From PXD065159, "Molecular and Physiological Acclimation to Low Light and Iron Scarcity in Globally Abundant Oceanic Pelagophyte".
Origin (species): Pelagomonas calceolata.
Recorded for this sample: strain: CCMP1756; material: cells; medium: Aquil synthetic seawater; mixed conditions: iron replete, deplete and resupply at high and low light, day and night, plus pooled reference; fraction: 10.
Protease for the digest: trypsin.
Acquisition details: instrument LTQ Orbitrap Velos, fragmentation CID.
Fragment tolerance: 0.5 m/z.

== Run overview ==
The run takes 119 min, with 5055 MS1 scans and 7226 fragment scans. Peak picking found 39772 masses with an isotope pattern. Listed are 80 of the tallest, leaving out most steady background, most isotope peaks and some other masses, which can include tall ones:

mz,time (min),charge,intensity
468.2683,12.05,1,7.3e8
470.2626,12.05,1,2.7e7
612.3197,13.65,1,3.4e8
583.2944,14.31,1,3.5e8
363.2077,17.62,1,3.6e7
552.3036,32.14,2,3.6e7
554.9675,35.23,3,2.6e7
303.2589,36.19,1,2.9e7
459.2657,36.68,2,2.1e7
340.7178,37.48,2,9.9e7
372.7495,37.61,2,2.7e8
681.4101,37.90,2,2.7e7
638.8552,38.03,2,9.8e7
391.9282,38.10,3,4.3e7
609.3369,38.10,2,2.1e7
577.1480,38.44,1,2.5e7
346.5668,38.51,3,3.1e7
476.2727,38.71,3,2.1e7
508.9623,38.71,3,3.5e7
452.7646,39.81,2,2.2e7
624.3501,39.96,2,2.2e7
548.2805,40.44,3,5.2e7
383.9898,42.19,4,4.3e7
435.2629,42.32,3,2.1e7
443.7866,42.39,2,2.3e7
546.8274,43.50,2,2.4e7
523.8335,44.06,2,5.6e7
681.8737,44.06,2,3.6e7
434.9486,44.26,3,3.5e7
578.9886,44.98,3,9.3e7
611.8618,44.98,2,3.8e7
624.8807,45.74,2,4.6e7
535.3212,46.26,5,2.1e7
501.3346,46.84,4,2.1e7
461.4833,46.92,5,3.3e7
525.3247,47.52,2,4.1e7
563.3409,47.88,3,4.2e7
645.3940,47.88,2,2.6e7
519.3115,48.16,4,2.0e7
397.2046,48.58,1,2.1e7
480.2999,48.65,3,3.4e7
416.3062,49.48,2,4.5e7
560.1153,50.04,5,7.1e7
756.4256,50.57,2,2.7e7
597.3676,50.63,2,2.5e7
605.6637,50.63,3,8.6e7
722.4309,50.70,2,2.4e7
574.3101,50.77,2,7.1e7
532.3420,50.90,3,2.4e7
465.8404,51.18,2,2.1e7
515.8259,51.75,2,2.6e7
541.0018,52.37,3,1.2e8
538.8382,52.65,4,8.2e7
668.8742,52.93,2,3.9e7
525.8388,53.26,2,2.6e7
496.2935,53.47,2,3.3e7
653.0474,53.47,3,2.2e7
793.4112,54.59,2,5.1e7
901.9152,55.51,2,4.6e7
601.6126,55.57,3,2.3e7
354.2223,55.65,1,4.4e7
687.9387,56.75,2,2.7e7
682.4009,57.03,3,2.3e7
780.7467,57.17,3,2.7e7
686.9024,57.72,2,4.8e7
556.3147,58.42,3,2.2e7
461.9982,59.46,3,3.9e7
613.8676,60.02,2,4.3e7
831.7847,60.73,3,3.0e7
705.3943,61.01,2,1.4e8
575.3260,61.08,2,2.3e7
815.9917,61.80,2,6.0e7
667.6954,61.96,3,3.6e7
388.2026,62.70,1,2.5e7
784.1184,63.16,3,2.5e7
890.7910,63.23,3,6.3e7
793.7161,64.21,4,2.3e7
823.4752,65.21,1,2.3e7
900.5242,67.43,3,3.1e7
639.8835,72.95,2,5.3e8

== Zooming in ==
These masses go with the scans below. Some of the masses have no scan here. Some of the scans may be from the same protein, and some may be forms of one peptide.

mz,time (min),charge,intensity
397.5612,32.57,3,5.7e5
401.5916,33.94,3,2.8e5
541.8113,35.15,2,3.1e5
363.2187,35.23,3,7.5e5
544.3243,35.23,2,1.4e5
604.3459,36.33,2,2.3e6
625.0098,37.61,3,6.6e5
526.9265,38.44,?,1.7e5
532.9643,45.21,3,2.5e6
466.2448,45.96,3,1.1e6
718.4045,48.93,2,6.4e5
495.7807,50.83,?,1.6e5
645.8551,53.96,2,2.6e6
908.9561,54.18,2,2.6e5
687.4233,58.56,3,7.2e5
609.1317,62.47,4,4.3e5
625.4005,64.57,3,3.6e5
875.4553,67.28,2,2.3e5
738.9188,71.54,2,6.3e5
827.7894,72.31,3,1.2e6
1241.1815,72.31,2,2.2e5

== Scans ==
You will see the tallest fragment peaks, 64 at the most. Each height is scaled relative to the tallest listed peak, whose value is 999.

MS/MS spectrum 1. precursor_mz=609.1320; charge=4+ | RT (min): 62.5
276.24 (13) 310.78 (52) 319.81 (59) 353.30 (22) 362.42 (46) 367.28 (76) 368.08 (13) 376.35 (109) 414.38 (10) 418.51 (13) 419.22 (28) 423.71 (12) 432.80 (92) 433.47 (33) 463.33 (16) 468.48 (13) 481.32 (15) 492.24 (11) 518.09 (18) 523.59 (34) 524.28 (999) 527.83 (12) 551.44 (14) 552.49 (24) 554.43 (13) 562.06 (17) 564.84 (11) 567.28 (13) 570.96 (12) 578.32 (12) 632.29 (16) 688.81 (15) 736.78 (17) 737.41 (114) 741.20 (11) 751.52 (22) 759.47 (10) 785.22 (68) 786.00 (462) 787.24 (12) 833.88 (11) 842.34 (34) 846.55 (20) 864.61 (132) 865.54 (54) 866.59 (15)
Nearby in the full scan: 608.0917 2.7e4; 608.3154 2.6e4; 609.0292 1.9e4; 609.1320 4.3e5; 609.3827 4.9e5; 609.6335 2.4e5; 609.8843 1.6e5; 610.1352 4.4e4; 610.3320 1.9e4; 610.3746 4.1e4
Peak labels:
ion	m/z
b4 2+	319.81
y1	376.35
b6 2+	432.80
y10 3+	524.28
y9 2+	737.41
b5	751.52
y11 2+	842.34
b6	864.61
b6 isotope	865.54
Leading candidate: (+229.16)-ALHSLLPPIEVVK(+229.16)DSK(+229.16)
Match confidence: 99%
Other contenders: nothing close
Source protein: Mg-protoporphyrin IX chelatase (PECAL_2P21940, A0A8J2X0B4)

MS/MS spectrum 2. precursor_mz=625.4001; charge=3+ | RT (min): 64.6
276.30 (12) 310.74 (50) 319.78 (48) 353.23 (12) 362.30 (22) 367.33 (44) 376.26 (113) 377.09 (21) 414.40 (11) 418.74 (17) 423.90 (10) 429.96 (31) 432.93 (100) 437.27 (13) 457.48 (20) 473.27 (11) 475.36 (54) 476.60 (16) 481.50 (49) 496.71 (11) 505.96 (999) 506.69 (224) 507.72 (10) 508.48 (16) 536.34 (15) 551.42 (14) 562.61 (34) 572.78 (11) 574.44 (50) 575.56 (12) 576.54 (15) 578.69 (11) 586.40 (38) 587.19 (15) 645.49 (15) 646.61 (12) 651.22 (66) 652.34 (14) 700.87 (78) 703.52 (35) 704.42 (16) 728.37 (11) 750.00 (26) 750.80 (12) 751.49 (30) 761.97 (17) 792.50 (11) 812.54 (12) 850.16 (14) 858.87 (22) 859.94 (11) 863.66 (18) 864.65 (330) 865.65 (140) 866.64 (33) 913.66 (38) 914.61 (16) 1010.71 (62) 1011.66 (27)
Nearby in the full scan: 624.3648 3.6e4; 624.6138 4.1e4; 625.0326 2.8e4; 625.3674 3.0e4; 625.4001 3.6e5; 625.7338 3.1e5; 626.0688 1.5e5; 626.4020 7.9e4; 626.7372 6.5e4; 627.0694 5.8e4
Compared with scan 1, this peptide measures about 559.32 Da lighter. The peaks in common include scan 1's b4 2+, b5, b6 and b6 2+. Moved by the same mass, divided by the ion's charge: scan 1's y11 2+ to 562.61 (y8 2+ here).
Peak labels:
ion	m/z
b4 2+	319.78
y1 or b5 2+	376.26
b6 2+	432.93
y2	475.36
b7 2+	481.50
y7 2+	505.96
y8 2+	562.61
y3	574.44
y3 isotope	575.56
b9 2+	586.40
b10 2+	651.22
y4	703.52
y4 isotope	704.42
b12 2+	750.00
b5	751.49
b6	864.65
b6 isotope	865.65
y6	913.66
y6 isotope	914.61
y7	1010.71
y7 isotope	1011.66
Leading candidate: (+229.16)-ALHSLLPPIEVVK(+229.16)
Match confidence: 99%
Other contenders: nothing close
Source protein: Mg-protoporphyrin IX chelatase (PECAL_2P21940, A0A8J2X0B4)

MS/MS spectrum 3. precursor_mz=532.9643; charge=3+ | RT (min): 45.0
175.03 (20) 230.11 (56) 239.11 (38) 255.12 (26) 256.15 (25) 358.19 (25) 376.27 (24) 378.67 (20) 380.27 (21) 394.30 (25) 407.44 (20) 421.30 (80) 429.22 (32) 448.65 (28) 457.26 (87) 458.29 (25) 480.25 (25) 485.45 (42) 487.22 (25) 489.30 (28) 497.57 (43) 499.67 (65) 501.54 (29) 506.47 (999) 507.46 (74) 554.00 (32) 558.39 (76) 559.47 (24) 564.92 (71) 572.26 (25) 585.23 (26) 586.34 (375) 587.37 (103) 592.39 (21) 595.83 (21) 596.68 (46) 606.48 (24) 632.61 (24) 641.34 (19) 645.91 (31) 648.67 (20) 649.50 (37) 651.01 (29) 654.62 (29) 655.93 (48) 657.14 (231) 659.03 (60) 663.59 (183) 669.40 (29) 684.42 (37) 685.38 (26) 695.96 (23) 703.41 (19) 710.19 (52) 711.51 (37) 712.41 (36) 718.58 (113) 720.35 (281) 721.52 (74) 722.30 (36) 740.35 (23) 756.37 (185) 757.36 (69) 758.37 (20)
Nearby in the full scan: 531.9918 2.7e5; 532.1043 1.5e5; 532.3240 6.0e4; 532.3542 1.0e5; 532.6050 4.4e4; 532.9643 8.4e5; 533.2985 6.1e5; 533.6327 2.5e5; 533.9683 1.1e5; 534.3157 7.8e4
Peak labels:
ion	m/z
y1	175.03
b2	358.19
b6 2+	421.30
b3	457.26
b3 isotope	458.29
y8 2+	506.47
y4	572.26
b4	586.34
b4 isotope	587.37
b10 2+	663.59
y6	756.37
y6 isotope	757.36
Leading candidate: (+229.16)-AGVEVRPSWNPR
Match confidence: 98%
Other contenders: nothing close
Source protein: Uncharacterized protein (PCAL00307_LOCUS8312, A0A7S3ZSW6)

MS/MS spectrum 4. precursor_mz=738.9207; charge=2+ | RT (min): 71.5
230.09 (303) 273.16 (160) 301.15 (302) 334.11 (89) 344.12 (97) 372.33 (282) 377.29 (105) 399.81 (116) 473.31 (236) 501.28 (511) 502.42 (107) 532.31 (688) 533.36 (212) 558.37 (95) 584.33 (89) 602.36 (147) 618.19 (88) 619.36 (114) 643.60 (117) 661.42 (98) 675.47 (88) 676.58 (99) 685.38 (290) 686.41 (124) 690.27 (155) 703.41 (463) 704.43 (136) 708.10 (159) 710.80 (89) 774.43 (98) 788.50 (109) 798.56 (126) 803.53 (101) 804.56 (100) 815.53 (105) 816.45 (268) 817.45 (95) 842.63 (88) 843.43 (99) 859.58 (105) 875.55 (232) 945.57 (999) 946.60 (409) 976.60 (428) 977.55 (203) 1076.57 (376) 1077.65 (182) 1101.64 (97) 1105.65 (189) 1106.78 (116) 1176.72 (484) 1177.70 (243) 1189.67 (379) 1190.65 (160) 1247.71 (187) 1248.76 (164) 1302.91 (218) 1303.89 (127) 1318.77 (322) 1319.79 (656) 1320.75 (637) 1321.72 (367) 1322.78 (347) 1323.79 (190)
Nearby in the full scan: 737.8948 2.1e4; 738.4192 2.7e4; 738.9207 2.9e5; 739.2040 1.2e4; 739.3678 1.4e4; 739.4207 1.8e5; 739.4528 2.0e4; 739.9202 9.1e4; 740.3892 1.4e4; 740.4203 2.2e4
Peak labels:
ion	m/z
a1	273.16
b1	301.15
b2	372.33
a3	473.31
b3	501.28
b3 isotope	502.42
y4	532.31
y4 isotope	533.36
b4-H2O	584.33
b4	602.36
y5	661.42
a5	675.47
b5-H2O	685.38
b5-H2O isotope	686.41
b5	703.41
b5 isotope	704.43
y6	774.43
a6	788.50
b6-H2O	798.56
b6	816.45
b6 isotope	817.45
y7	875.55
b7	945.57
b7 isotope	946.60
y8	976.60
y8 isotope	977.55
b8	1076.57
b8 isotope	1077.65
y9	1105.65
y9 isotope	1106.78
y10	1176.72
y10 isotope	1177.70
b9	1189.67
b9 isotope	1190.65
Leading candidate: (+229.16)-AAETTIEMLLR
Match confidence: 99%
Other contenders: nothing close
Source protein: 26S proteasome regulatory subunit RPN2 C-terminal domain-containing protein (PECAL_6P09970, A0A8J2X3T0)

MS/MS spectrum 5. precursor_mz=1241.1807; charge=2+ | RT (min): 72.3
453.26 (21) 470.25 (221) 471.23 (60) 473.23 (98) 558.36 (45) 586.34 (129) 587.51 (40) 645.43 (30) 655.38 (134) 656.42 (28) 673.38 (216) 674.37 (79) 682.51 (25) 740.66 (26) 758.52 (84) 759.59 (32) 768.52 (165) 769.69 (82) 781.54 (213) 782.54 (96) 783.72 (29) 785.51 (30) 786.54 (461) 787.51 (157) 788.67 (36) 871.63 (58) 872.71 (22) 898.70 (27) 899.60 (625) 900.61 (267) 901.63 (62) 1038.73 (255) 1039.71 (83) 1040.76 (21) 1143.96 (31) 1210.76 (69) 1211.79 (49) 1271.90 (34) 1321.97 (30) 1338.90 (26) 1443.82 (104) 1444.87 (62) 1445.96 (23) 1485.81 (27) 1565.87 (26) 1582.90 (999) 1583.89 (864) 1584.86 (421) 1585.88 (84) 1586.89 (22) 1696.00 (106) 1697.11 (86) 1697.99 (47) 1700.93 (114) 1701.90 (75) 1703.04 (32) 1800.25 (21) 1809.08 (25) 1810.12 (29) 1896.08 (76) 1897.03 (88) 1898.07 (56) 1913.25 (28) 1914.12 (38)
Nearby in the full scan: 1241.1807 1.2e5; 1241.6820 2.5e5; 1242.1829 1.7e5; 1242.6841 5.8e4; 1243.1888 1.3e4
Peak labels:
ion	m/z
y4-NH3	453.26
y4	470.25
y4 isotope	471.23
b2	473.23
a3	558.36
b3	586.34
b3 isotope	587.51
a4	645.43
b4-H2O	655.38
b4	673.38
b4 isotope	674.37
y6	682.51
a5	758.52
b5-H2O	768.52
b5-H2O isotope	769.69
y7	781.54
y7 isotope	782.54
b5	786.54
b5 isotope	787.51
a6	871.63
b6	899.60
b6 isotope	900.61
y10	1038.73
y10 isotope	1039.71
y12	1210.76
y12 isotope	1211.79
b9	1271.90
b11	1443.82
b11 isotope	1444.87
y14	1485.81
y15-NH3	1565.87
y15	1582.90
y15 isotope	1583.89
y16	1696.00
y16 isotope	1697.11
b14	1700.93
b14 isotope	1701.90
y17	1809.08
y17 isotope	1810.12
Leading candidate: (+229.16)-DQISLIPFQGDAADVLVPPTR
Match confidence: 99%
Other contenders: nothing close
Source protein: Mg-protoporphyrin IX chelatase (PECAL_2P21940, A0A8J2X0B4)

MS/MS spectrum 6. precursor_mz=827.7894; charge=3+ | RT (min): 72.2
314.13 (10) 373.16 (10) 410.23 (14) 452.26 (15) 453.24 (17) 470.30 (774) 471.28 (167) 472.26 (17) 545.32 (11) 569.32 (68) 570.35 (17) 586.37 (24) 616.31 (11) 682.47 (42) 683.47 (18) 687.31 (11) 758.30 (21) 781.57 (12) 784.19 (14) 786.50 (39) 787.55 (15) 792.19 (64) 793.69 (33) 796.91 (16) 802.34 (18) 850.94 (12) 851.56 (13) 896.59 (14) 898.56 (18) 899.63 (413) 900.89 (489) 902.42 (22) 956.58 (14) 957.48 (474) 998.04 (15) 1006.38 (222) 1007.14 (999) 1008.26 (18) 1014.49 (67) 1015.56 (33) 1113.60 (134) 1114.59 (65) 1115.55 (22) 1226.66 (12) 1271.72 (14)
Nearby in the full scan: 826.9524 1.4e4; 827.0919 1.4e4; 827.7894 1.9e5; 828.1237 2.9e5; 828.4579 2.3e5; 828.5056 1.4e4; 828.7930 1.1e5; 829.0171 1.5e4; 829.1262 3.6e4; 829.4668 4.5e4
The same neutral mass as scan 5, at another charge and at about the same time. Recurring here: scan 5's b3, b5, b6, y4 and y6.
Peak labels:
ion	m/z
y4	470.30
y4 isotope	471.28
b3	586.37
y6	682.47
y6 isotope	683.47
b5	786.50
b5 isotope	787.55
y15 2+	792.19
b13 2+	793.69
b6	899.63
b15 2+	900.89
b16 2+	957.48
b17 2+	1006.38
Leading candidate: (+229.16)-DQISLIPFQGDAADVLVPPTR
Match confidence: 99%
Other contenders: nothing close
Source protein: Mg-protoporphyrin IX chelatase (PECAL_2P21940, A0A8J2X0B4)

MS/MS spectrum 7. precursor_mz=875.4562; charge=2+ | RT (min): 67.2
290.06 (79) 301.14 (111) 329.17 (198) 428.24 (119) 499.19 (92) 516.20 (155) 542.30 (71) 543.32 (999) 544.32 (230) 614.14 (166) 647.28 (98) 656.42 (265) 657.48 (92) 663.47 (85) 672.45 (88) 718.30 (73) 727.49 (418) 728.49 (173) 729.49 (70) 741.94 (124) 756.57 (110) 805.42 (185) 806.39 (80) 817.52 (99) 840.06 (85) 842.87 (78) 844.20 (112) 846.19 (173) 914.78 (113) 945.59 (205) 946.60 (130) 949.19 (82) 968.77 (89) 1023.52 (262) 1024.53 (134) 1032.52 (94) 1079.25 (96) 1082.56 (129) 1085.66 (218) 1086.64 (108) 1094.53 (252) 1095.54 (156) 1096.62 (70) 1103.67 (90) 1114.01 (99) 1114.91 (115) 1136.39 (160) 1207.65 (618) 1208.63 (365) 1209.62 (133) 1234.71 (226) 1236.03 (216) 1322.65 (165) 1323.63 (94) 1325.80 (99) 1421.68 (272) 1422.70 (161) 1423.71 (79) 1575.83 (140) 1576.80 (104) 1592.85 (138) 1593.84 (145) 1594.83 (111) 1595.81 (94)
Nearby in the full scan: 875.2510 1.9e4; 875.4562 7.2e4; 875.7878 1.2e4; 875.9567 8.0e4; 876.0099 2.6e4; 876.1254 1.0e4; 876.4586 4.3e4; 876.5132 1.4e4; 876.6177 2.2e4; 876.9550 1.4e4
Peak labels:
ion	m/z
y2	290.06
b1	329.17
b2	428.24
y4-NH3	499.19
y4	516.20
b3	543.32
b3 isotope	544.32
y5	647.28
b4	656.42
b4 isotope	657.48
y6	718.30
b5	727.49
b5 isotope	728.49
y7	805.42
y7 isotope	806.39
b7	945.59
b7 isotope	946.60
y9	1023.52
y9 isotope	1024.53
b8	1032.52
b9-H2O	1085.66
b9-H2O isotope	1086.64
y10	1094.53
y10 isotope	1095.54
b9	1103.67
y11	1207.65
y11 isotope	1208.63
b10	1234.71
y12	1322.65
y12 isotope	1323.63
y13	1421.68
y13 isotope	1422.70
b13	1575.83
b13 isotope	1576.80
Leading candidate: (+229.16)-VVDLAFASAMPEDR
Match confidence: 99%
Other contenders: nothing close
Source protein: poly(A)-specific ribonuclease (PECAL_2P09230, A0A8J2WTQ4)

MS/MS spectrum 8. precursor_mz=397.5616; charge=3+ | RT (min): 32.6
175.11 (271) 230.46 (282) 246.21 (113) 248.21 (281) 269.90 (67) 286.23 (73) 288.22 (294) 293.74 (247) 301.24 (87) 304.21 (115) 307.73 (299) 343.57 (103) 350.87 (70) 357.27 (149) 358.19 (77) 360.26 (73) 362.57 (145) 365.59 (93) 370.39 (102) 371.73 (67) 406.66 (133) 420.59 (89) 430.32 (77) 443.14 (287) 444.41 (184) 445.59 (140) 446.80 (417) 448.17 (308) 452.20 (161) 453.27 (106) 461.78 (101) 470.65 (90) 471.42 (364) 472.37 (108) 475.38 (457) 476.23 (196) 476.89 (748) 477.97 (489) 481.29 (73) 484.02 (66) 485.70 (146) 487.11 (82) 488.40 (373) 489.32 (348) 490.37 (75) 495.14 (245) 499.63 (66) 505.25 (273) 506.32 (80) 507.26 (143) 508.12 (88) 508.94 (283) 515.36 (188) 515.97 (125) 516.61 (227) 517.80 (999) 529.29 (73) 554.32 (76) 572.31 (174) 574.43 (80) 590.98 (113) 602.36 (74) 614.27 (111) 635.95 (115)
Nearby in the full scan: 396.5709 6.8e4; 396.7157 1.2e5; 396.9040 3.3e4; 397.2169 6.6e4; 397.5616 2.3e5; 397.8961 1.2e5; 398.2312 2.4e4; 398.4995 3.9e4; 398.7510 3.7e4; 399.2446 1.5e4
Peak labels: no ion series assigned
Leading candidate: no reliable match

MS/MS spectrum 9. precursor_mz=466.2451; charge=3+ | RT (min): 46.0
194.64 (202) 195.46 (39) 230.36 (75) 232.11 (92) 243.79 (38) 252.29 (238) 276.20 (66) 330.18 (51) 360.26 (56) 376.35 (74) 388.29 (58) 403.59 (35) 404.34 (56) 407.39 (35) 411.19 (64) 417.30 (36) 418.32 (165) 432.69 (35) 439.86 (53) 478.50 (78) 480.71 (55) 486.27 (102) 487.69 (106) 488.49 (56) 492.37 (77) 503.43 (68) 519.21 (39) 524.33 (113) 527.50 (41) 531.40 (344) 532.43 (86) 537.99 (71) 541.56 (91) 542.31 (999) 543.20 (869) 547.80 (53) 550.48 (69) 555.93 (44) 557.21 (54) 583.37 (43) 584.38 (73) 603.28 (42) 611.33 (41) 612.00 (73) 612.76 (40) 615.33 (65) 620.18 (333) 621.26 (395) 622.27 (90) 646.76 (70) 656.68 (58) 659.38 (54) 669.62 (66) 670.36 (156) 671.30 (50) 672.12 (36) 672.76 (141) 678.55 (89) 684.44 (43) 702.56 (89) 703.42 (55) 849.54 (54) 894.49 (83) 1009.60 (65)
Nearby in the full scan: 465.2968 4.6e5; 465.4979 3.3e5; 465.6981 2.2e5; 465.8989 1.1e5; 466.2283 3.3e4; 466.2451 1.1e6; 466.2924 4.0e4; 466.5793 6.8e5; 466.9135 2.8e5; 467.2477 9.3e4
Peak labels:
ion	m/z
y3 2+	194.64
y2	232.11
y4 2+	252.29
y6 2+	360.26
y3	388.29
b2	418.32
y4-NH3	486.27
b3	531.40
b3 isotope	532.43
y9 2+	555.93
b8 2+	583.37
b9 2+	612.00
b4	678.55
b6	894.49
b7	1009.60
Leading candidate: (+229.16)-GMIFSEDRGR
Match confidence: 99%
Other contenders: nothing close
Source protein: Mg-protoporphyrin IX chelatase (PECAL_2P21940, A0A8J2X0B4)

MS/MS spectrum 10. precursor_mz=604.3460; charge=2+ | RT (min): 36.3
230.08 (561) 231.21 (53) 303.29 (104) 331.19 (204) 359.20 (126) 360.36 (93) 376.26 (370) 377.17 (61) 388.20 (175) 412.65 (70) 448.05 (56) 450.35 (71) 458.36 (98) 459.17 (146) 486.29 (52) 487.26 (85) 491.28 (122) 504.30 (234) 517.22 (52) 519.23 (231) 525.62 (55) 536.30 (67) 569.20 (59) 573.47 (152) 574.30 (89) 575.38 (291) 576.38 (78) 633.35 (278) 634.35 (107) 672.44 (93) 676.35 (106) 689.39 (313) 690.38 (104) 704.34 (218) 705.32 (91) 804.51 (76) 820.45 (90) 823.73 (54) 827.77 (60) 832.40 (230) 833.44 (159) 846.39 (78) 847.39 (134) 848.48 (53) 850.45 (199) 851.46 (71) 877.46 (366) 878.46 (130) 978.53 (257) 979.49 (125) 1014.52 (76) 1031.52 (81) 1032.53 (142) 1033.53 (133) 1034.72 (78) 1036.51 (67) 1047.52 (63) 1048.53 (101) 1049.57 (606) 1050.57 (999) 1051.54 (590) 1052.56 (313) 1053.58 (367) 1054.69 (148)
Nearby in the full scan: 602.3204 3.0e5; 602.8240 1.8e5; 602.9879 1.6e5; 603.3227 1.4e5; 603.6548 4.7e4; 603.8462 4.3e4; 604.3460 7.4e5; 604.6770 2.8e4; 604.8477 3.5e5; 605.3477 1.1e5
Peak labels:
ion	m/z
a1	303.29
b1	331.19
y1-NH3	359.20
y1	376.26
y1 isotope	377.17
b2	388.20
y2-H2O	486.29
y2-NH3	487.26
a3	491.28
y2	504.30
b3	519.23
y3	575.38
y3 isotope	576.38
b4	633.35
b4 isotope	634.35
a5	676.35
y4	689.39
y4 isotope	690.38
b5	704.34
b5 isotope	705.32
y5	820.45
b6	832.40
b6 isotope	833.44
y6	877.46
y6 isotope	878.46
Leading candidate: (+229.16)-TGMNAQK(+229.16)
Match confidence: 99%
Other contenders: nothing close
Source protein: Mg-protoporphyrin IX chelatase (PECAL_2P21940, A0A8J2X0B4)

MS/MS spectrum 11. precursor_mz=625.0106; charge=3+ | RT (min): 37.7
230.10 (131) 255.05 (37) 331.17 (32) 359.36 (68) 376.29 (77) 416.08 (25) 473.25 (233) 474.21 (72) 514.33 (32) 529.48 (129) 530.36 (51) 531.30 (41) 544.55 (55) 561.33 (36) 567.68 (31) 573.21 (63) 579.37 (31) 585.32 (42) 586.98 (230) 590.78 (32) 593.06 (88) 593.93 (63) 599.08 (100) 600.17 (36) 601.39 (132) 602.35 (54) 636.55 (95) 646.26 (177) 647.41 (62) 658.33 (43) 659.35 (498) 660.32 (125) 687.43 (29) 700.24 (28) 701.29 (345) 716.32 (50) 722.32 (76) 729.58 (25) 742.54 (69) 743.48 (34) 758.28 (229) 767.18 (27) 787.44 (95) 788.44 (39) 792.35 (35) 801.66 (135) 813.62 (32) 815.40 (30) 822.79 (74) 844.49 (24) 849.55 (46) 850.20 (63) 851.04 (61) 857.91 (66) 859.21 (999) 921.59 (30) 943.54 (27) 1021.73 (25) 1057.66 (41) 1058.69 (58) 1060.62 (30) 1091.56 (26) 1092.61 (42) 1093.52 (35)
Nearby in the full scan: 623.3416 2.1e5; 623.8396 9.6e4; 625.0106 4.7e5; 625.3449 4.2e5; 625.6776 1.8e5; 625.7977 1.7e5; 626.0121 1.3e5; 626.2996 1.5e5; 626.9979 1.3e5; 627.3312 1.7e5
Peak labels:
ion	m/z
a1	331.17
y5 or b3	473.25
y9 2+	579.37
y6-NH3	585.32
b8 2+	586.98
y10-H2O 2+	599.08
b9 2+	636.55
b5	659.35
b5 isotope	660.32
b6	716.32
b12 2+ or y14 2+	758.28
b13 2+	801.66
b7	815.40
b14 2+	850.20
y8	1058.69
Leading candidate: (+229.16)-EGGADGVK(+229.16)VEGGSPR
Match confidence: 99%
Other contenders: nothing close
Source protein: 3-methyl-2-oxobutanoate hydroxymethyltransferase (PCAL00307_LOCUS13106, A0A6S8VGV3)

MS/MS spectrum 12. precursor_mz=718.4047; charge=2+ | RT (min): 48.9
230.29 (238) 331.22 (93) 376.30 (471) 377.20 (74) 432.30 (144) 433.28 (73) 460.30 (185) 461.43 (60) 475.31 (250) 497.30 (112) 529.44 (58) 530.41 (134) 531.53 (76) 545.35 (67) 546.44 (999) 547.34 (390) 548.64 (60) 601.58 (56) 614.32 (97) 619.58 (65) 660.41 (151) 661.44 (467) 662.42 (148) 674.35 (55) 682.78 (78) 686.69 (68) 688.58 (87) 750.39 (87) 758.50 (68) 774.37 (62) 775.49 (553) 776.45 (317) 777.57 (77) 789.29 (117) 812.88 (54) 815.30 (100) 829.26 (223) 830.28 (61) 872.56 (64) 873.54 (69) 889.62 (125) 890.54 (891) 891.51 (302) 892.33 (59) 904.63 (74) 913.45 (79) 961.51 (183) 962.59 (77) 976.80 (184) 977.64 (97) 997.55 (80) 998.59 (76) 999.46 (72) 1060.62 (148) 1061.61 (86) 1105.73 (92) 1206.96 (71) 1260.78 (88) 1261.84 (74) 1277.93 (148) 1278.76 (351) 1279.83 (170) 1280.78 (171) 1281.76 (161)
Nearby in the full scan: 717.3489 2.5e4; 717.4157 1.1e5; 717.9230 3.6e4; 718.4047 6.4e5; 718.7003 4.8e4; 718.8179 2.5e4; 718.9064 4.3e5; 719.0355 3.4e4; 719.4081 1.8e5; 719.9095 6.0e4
Peak labels:
ion	m/z
b1	331.22
y1	376.30
y1 isotope	377.20
a2	432.30
b2	460.30
b2 isotope	461.43
y2	475.31
y3	546.44
b4	660.41
y4	661.44
y4 isotope	662.42
y5-H2O	758.50
b5	775.49
y5	776.45
y5 isotope	777.57
y6	889.62
b6	890.54
b6 isotope	891.51
b7	961.51
b7 isotope	962.59
b8	1060.62
b8 isotope	1061.61
y8	1105.73
Leading candidate: (+229.16)-TESLDDAVK(+229.16)
Match confidence: 99%
Other contenders: nothing close
Source protein: Uncharacterized protein (PECAL_5P28480, A0A8J2SVW3)

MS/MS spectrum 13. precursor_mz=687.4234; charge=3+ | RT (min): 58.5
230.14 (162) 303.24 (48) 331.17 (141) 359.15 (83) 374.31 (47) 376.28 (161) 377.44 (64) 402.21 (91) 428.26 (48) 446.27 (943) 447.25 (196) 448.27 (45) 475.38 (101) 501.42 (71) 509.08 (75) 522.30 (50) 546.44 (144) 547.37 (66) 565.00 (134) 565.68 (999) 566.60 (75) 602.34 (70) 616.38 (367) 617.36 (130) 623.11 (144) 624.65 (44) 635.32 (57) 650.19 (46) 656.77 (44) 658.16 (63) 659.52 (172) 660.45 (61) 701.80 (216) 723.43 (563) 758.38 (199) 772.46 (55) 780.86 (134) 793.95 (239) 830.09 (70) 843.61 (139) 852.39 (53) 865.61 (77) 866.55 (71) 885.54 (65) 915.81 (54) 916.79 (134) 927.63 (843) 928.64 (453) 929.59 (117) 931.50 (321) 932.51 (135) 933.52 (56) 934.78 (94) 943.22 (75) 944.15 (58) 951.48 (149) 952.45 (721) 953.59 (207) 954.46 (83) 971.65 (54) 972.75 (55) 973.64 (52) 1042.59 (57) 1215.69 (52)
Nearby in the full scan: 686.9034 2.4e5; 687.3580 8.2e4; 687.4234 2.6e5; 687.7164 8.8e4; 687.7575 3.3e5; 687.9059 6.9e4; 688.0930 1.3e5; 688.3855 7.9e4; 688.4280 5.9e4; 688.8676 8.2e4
Peak labels:
ion	m/z
a1	303.24
b1	331.17
a2	374.31
y1	376.28
b2	402.21
y2	475.38
b3	501.42
y5 2+	509.08
y3	546.44
y3 isotope	547.37
y6 2+	565.68
b4	616.38
b4 isotope	617.36
y7 2+	623.11
y4	659.52
y4 isotope	660.45
b9 2+	701.80
y9 2+	723.43
b10 2+	758.38
y10 2+	780.86
b11 2+	793.95
y11 2+	830.09
y12 2+	865.61
b7	931.50
b7 isotope	932.51
Leading candidate: (+229.16)-TAVDAEDLK(+229.16)LAVK(+229.16)
Match confidence: 99%
Other contenders: nothing close
Source protein: Mg-protoporphyrin IX chelatase (PECAL_2P21940, A0A8J2X0B4)

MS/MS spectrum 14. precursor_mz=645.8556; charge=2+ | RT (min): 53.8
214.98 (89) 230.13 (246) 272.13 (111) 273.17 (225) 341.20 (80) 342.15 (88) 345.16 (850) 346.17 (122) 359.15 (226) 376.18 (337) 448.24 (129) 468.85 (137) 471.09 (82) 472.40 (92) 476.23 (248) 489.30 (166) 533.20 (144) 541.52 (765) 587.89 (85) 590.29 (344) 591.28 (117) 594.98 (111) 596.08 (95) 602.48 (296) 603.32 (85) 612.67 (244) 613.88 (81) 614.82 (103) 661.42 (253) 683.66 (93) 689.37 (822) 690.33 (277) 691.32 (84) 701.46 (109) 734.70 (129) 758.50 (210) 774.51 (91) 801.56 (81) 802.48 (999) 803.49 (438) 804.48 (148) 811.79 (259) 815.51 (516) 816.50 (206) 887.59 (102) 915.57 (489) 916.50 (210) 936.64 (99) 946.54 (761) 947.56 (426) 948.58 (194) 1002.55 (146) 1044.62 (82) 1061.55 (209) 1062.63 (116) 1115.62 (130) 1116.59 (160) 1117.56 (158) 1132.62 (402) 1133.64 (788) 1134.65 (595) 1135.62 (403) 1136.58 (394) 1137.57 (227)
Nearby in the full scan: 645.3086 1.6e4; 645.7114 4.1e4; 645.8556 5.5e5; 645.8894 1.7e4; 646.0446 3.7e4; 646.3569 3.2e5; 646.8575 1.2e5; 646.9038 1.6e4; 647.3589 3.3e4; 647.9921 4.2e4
Peak labels:
ion	m/z
y3-NH3	272.13
b1	345.16
y4-NH3	359.15
y4	376.18
a2	448.24
b2	476.23
y5	489.30
b3	533.20
b4	590.29
b4 isotope	591.28
y6	602.48
y6 isotope	603.32
a5	661.42
b5	689.37
b5 isotope	690.33
y7	701.46
y8	758.50
a6	774.51
b6	802.48
b6 isotope	803.49
y9	815.51
y9 isotope	816.50
a7	887.59
b7	915.57
b7 isotope	916.50
y10	946.54
y10 isotope	947.56
b8	1002.55
b10	1116.59
Leading candidate: (+229.16)-DMGGVLISGGR
Match confidence: 99%
Other contenders: nothing close
Source protein: Mg-protoporphyrin IX chelatase (PECAL_2P21940, A0A8J2X0B4)

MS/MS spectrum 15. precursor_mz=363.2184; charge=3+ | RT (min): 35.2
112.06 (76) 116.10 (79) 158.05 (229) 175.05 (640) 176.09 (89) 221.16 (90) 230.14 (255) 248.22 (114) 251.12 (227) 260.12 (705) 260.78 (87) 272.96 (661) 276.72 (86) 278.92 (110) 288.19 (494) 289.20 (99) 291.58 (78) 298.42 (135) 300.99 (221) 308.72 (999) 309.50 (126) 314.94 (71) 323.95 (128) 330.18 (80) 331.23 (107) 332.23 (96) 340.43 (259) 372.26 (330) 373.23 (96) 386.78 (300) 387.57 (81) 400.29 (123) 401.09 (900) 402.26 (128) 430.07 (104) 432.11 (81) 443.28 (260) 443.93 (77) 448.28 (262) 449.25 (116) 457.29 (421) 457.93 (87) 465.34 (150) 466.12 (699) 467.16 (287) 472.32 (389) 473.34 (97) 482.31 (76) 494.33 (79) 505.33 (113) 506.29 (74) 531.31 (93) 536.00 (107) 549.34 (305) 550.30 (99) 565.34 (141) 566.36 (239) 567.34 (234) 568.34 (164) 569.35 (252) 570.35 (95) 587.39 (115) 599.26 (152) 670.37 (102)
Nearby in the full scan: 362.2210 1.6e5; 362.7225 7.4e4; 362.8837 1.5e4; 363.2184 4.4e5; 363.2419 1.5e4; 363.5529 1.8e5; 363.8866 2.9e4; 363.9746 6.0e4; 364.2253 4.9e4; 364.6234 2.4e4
Peak labels:
ion	m/z
y1	175.05
b2 2+	251.12
y2	288.19
b3 2+	308.72
y6 2+	372.26
y3 or b5 2+	401.09
b6 2+	457.29
y4	472.32
y5	587.39
b3-NH3	599.26
Leading candidate: (+229.16)-DRDAIIR
Match confidence: 95%
Other contenders: nothing close
Source protein: 26S proteasome regulatory subunit RPN2 C-terminal domain-containing protein (PECAL_6P09970, A0A8J2X3T0)

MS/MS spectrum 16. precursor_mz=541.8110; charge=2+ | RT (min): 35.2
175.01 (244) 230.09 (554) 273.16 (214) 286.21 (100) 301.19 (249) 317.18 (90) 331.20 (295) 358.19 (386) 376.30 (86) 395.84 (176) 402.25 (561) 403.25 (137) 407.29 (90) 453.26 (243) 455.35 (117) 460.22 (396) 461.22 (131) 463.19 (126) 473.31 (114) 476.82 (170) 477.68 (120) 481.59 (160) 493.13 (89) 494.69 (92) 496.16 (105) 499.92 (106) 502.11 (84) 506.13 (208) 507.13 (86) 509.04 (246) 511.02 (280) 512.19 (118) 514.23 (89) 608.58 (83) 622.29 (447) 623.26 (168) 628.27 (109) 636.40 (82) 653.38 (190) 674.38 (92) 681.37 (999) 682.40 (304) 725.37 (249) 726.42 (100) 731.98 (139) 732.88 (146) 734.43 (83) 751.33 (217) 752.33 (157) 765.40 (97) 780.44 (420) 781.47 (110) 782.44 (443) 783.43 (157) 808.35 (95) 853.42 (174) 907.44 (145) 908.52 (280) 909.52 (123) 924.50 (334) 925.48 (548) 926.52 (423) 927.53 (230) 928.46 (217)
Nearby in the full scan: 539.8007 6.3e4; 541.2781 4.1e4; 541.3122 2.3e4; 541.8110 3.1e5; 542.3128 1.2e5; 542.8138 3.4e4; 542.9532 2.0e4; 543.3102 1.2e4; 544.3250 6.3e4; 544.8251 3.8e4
Peak labels:
ion	m/z
y1	175.01
a1	273.16
b1	301.19
b2	358.19
y3	402.25
y3 isotope	403.25
b3	455.35
y4-NH3	514.23
y5	628.27
b5	681.37
b5 isotope	682.40
y6	725.37
y6 isotope	726.42
y7-NH3	765.40
b6	780.44
b6 isotope	781.47
y7	782.44
y7 isotope	783.43
b7	908.52
b7 isotope	909.52
Leading candidate: (+229.16)-AGPPEVQR
Match confidence: 85%
Other contenders: nothing close
Source protein: Nucleotide-diphospho-sugar transferase domain-containing protein (PECAL_3P03230, A0A8J2WY07)

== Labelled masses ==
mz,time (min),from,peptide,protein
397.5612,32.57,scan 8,no label,-
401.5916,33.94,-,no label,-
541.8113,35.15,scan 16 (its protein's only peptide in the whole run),(+229.16)-AGPPEVQR,Nucleotide-diphospho-sugar transferase domain-containing protein (A0A8J2WY07) (rests on one peptide)
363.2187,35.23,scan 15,(+229.16)-DRDAIIR,26S proteasome regulatory subunit RPN2 C-terminal domain-containing protein (A0A8J2X3T0)
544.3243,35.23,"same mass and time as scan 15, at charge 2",(+229.16)-DRDAIIR,26S proteasome regulatory subunit RPN2 C-terminal domain-containing protein (A0A8J2X3T0)
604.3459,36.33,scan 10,(+229.16)-TGMNAQK(+229.16),Mg-protoporphyrin IX chelatase (A0A8J2X0B4)
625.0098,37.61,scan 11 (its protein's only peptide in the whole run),(+229.16)-EGGADGVK(+229.16)VEGGSPR,3-methyl-2-oxobutanoate hydroxymethyltransferase (A0A6S8VGV3) (rests on one peptide)
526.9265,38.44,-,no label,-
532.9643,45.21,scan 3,(+229.16)-AGVEVRPSWNPR,Uncharacterized protein (A0A7S3ZSW6)
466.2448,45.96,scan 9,(+229.16)-GMIFSEDRGR,Mg-protoporphyrin IX chelatase (A0A8J2X0B4)
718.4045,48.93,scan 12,(+229.16)-TESLDDAVK(+229.16),Uncharacterized protein (A0A8J2SVW3)
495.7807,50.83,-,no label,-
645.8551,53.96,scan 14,(+229.16)-DMGGVLISGGR,Mg-protoporphyrin IX chelatase (A0A8J2X0B4)
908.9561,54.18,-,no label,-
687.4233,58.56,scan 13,(+229.16)-TAVDAEDLK(+229.16)LAVK(+229.16),Mg-protoporphyrin IX chelatase (A0A8J2X0B4)
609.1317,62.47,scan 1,(+229.16)-ALHSLLPPIEVVK(+229.16)DSK(+229.16),Mg-protoporphyrin IX chelatase (A0A8J2X0B4)
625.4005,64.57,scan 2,(+229.16)-ALHSLLPPIEVVK(+229.16),Mg-protoporphyrin IX chelatase (A0A8J2X0B4)
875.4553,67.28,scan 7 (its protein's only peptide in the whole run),(+229.16)-VVDLAFASAMPEDR,poly(A)-specific ribonuclease (A0A8J2WTQ4) (rests on one peptide)
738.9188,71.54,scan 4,(+229.16)-AAETTIEMLLR,26S proteasome regulatory subunit RPN2 C-terminal domain-containing protein (A0A8J2X3T0)
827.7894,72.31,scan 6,(+229.16)-DQISLIPFQGDAADVLVPPTR,Mg-protoporphyrin IX chelatase (A0A8J2X0B4)
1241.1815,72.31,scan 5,(+229.16)-DQISLIPFQGDAADVLVPPTR,Mg-protoporphyrin IX chelatase (A0A8J2X0B4)

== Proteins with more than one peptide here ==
- Scans 1, 2, 5, 6, 9, 10, 13 and 14: 7 peptides of Mg-protoporphyrin IX chelatase (PECAL_2P21940, A0A8J2X0B4). These scans cover residues 88-98, 108-123, 373-385, 490-499, 600-620 and 650-656 of its 767 residues.
- Scans 4 and 15: 2 peptides of 26S proteasome regulatory subunit RPN2 C-terminal domain-containing protein (PECAL_6P09970, A0A8J2X3T0). These scans cover residues 557-574 of its 961 residues.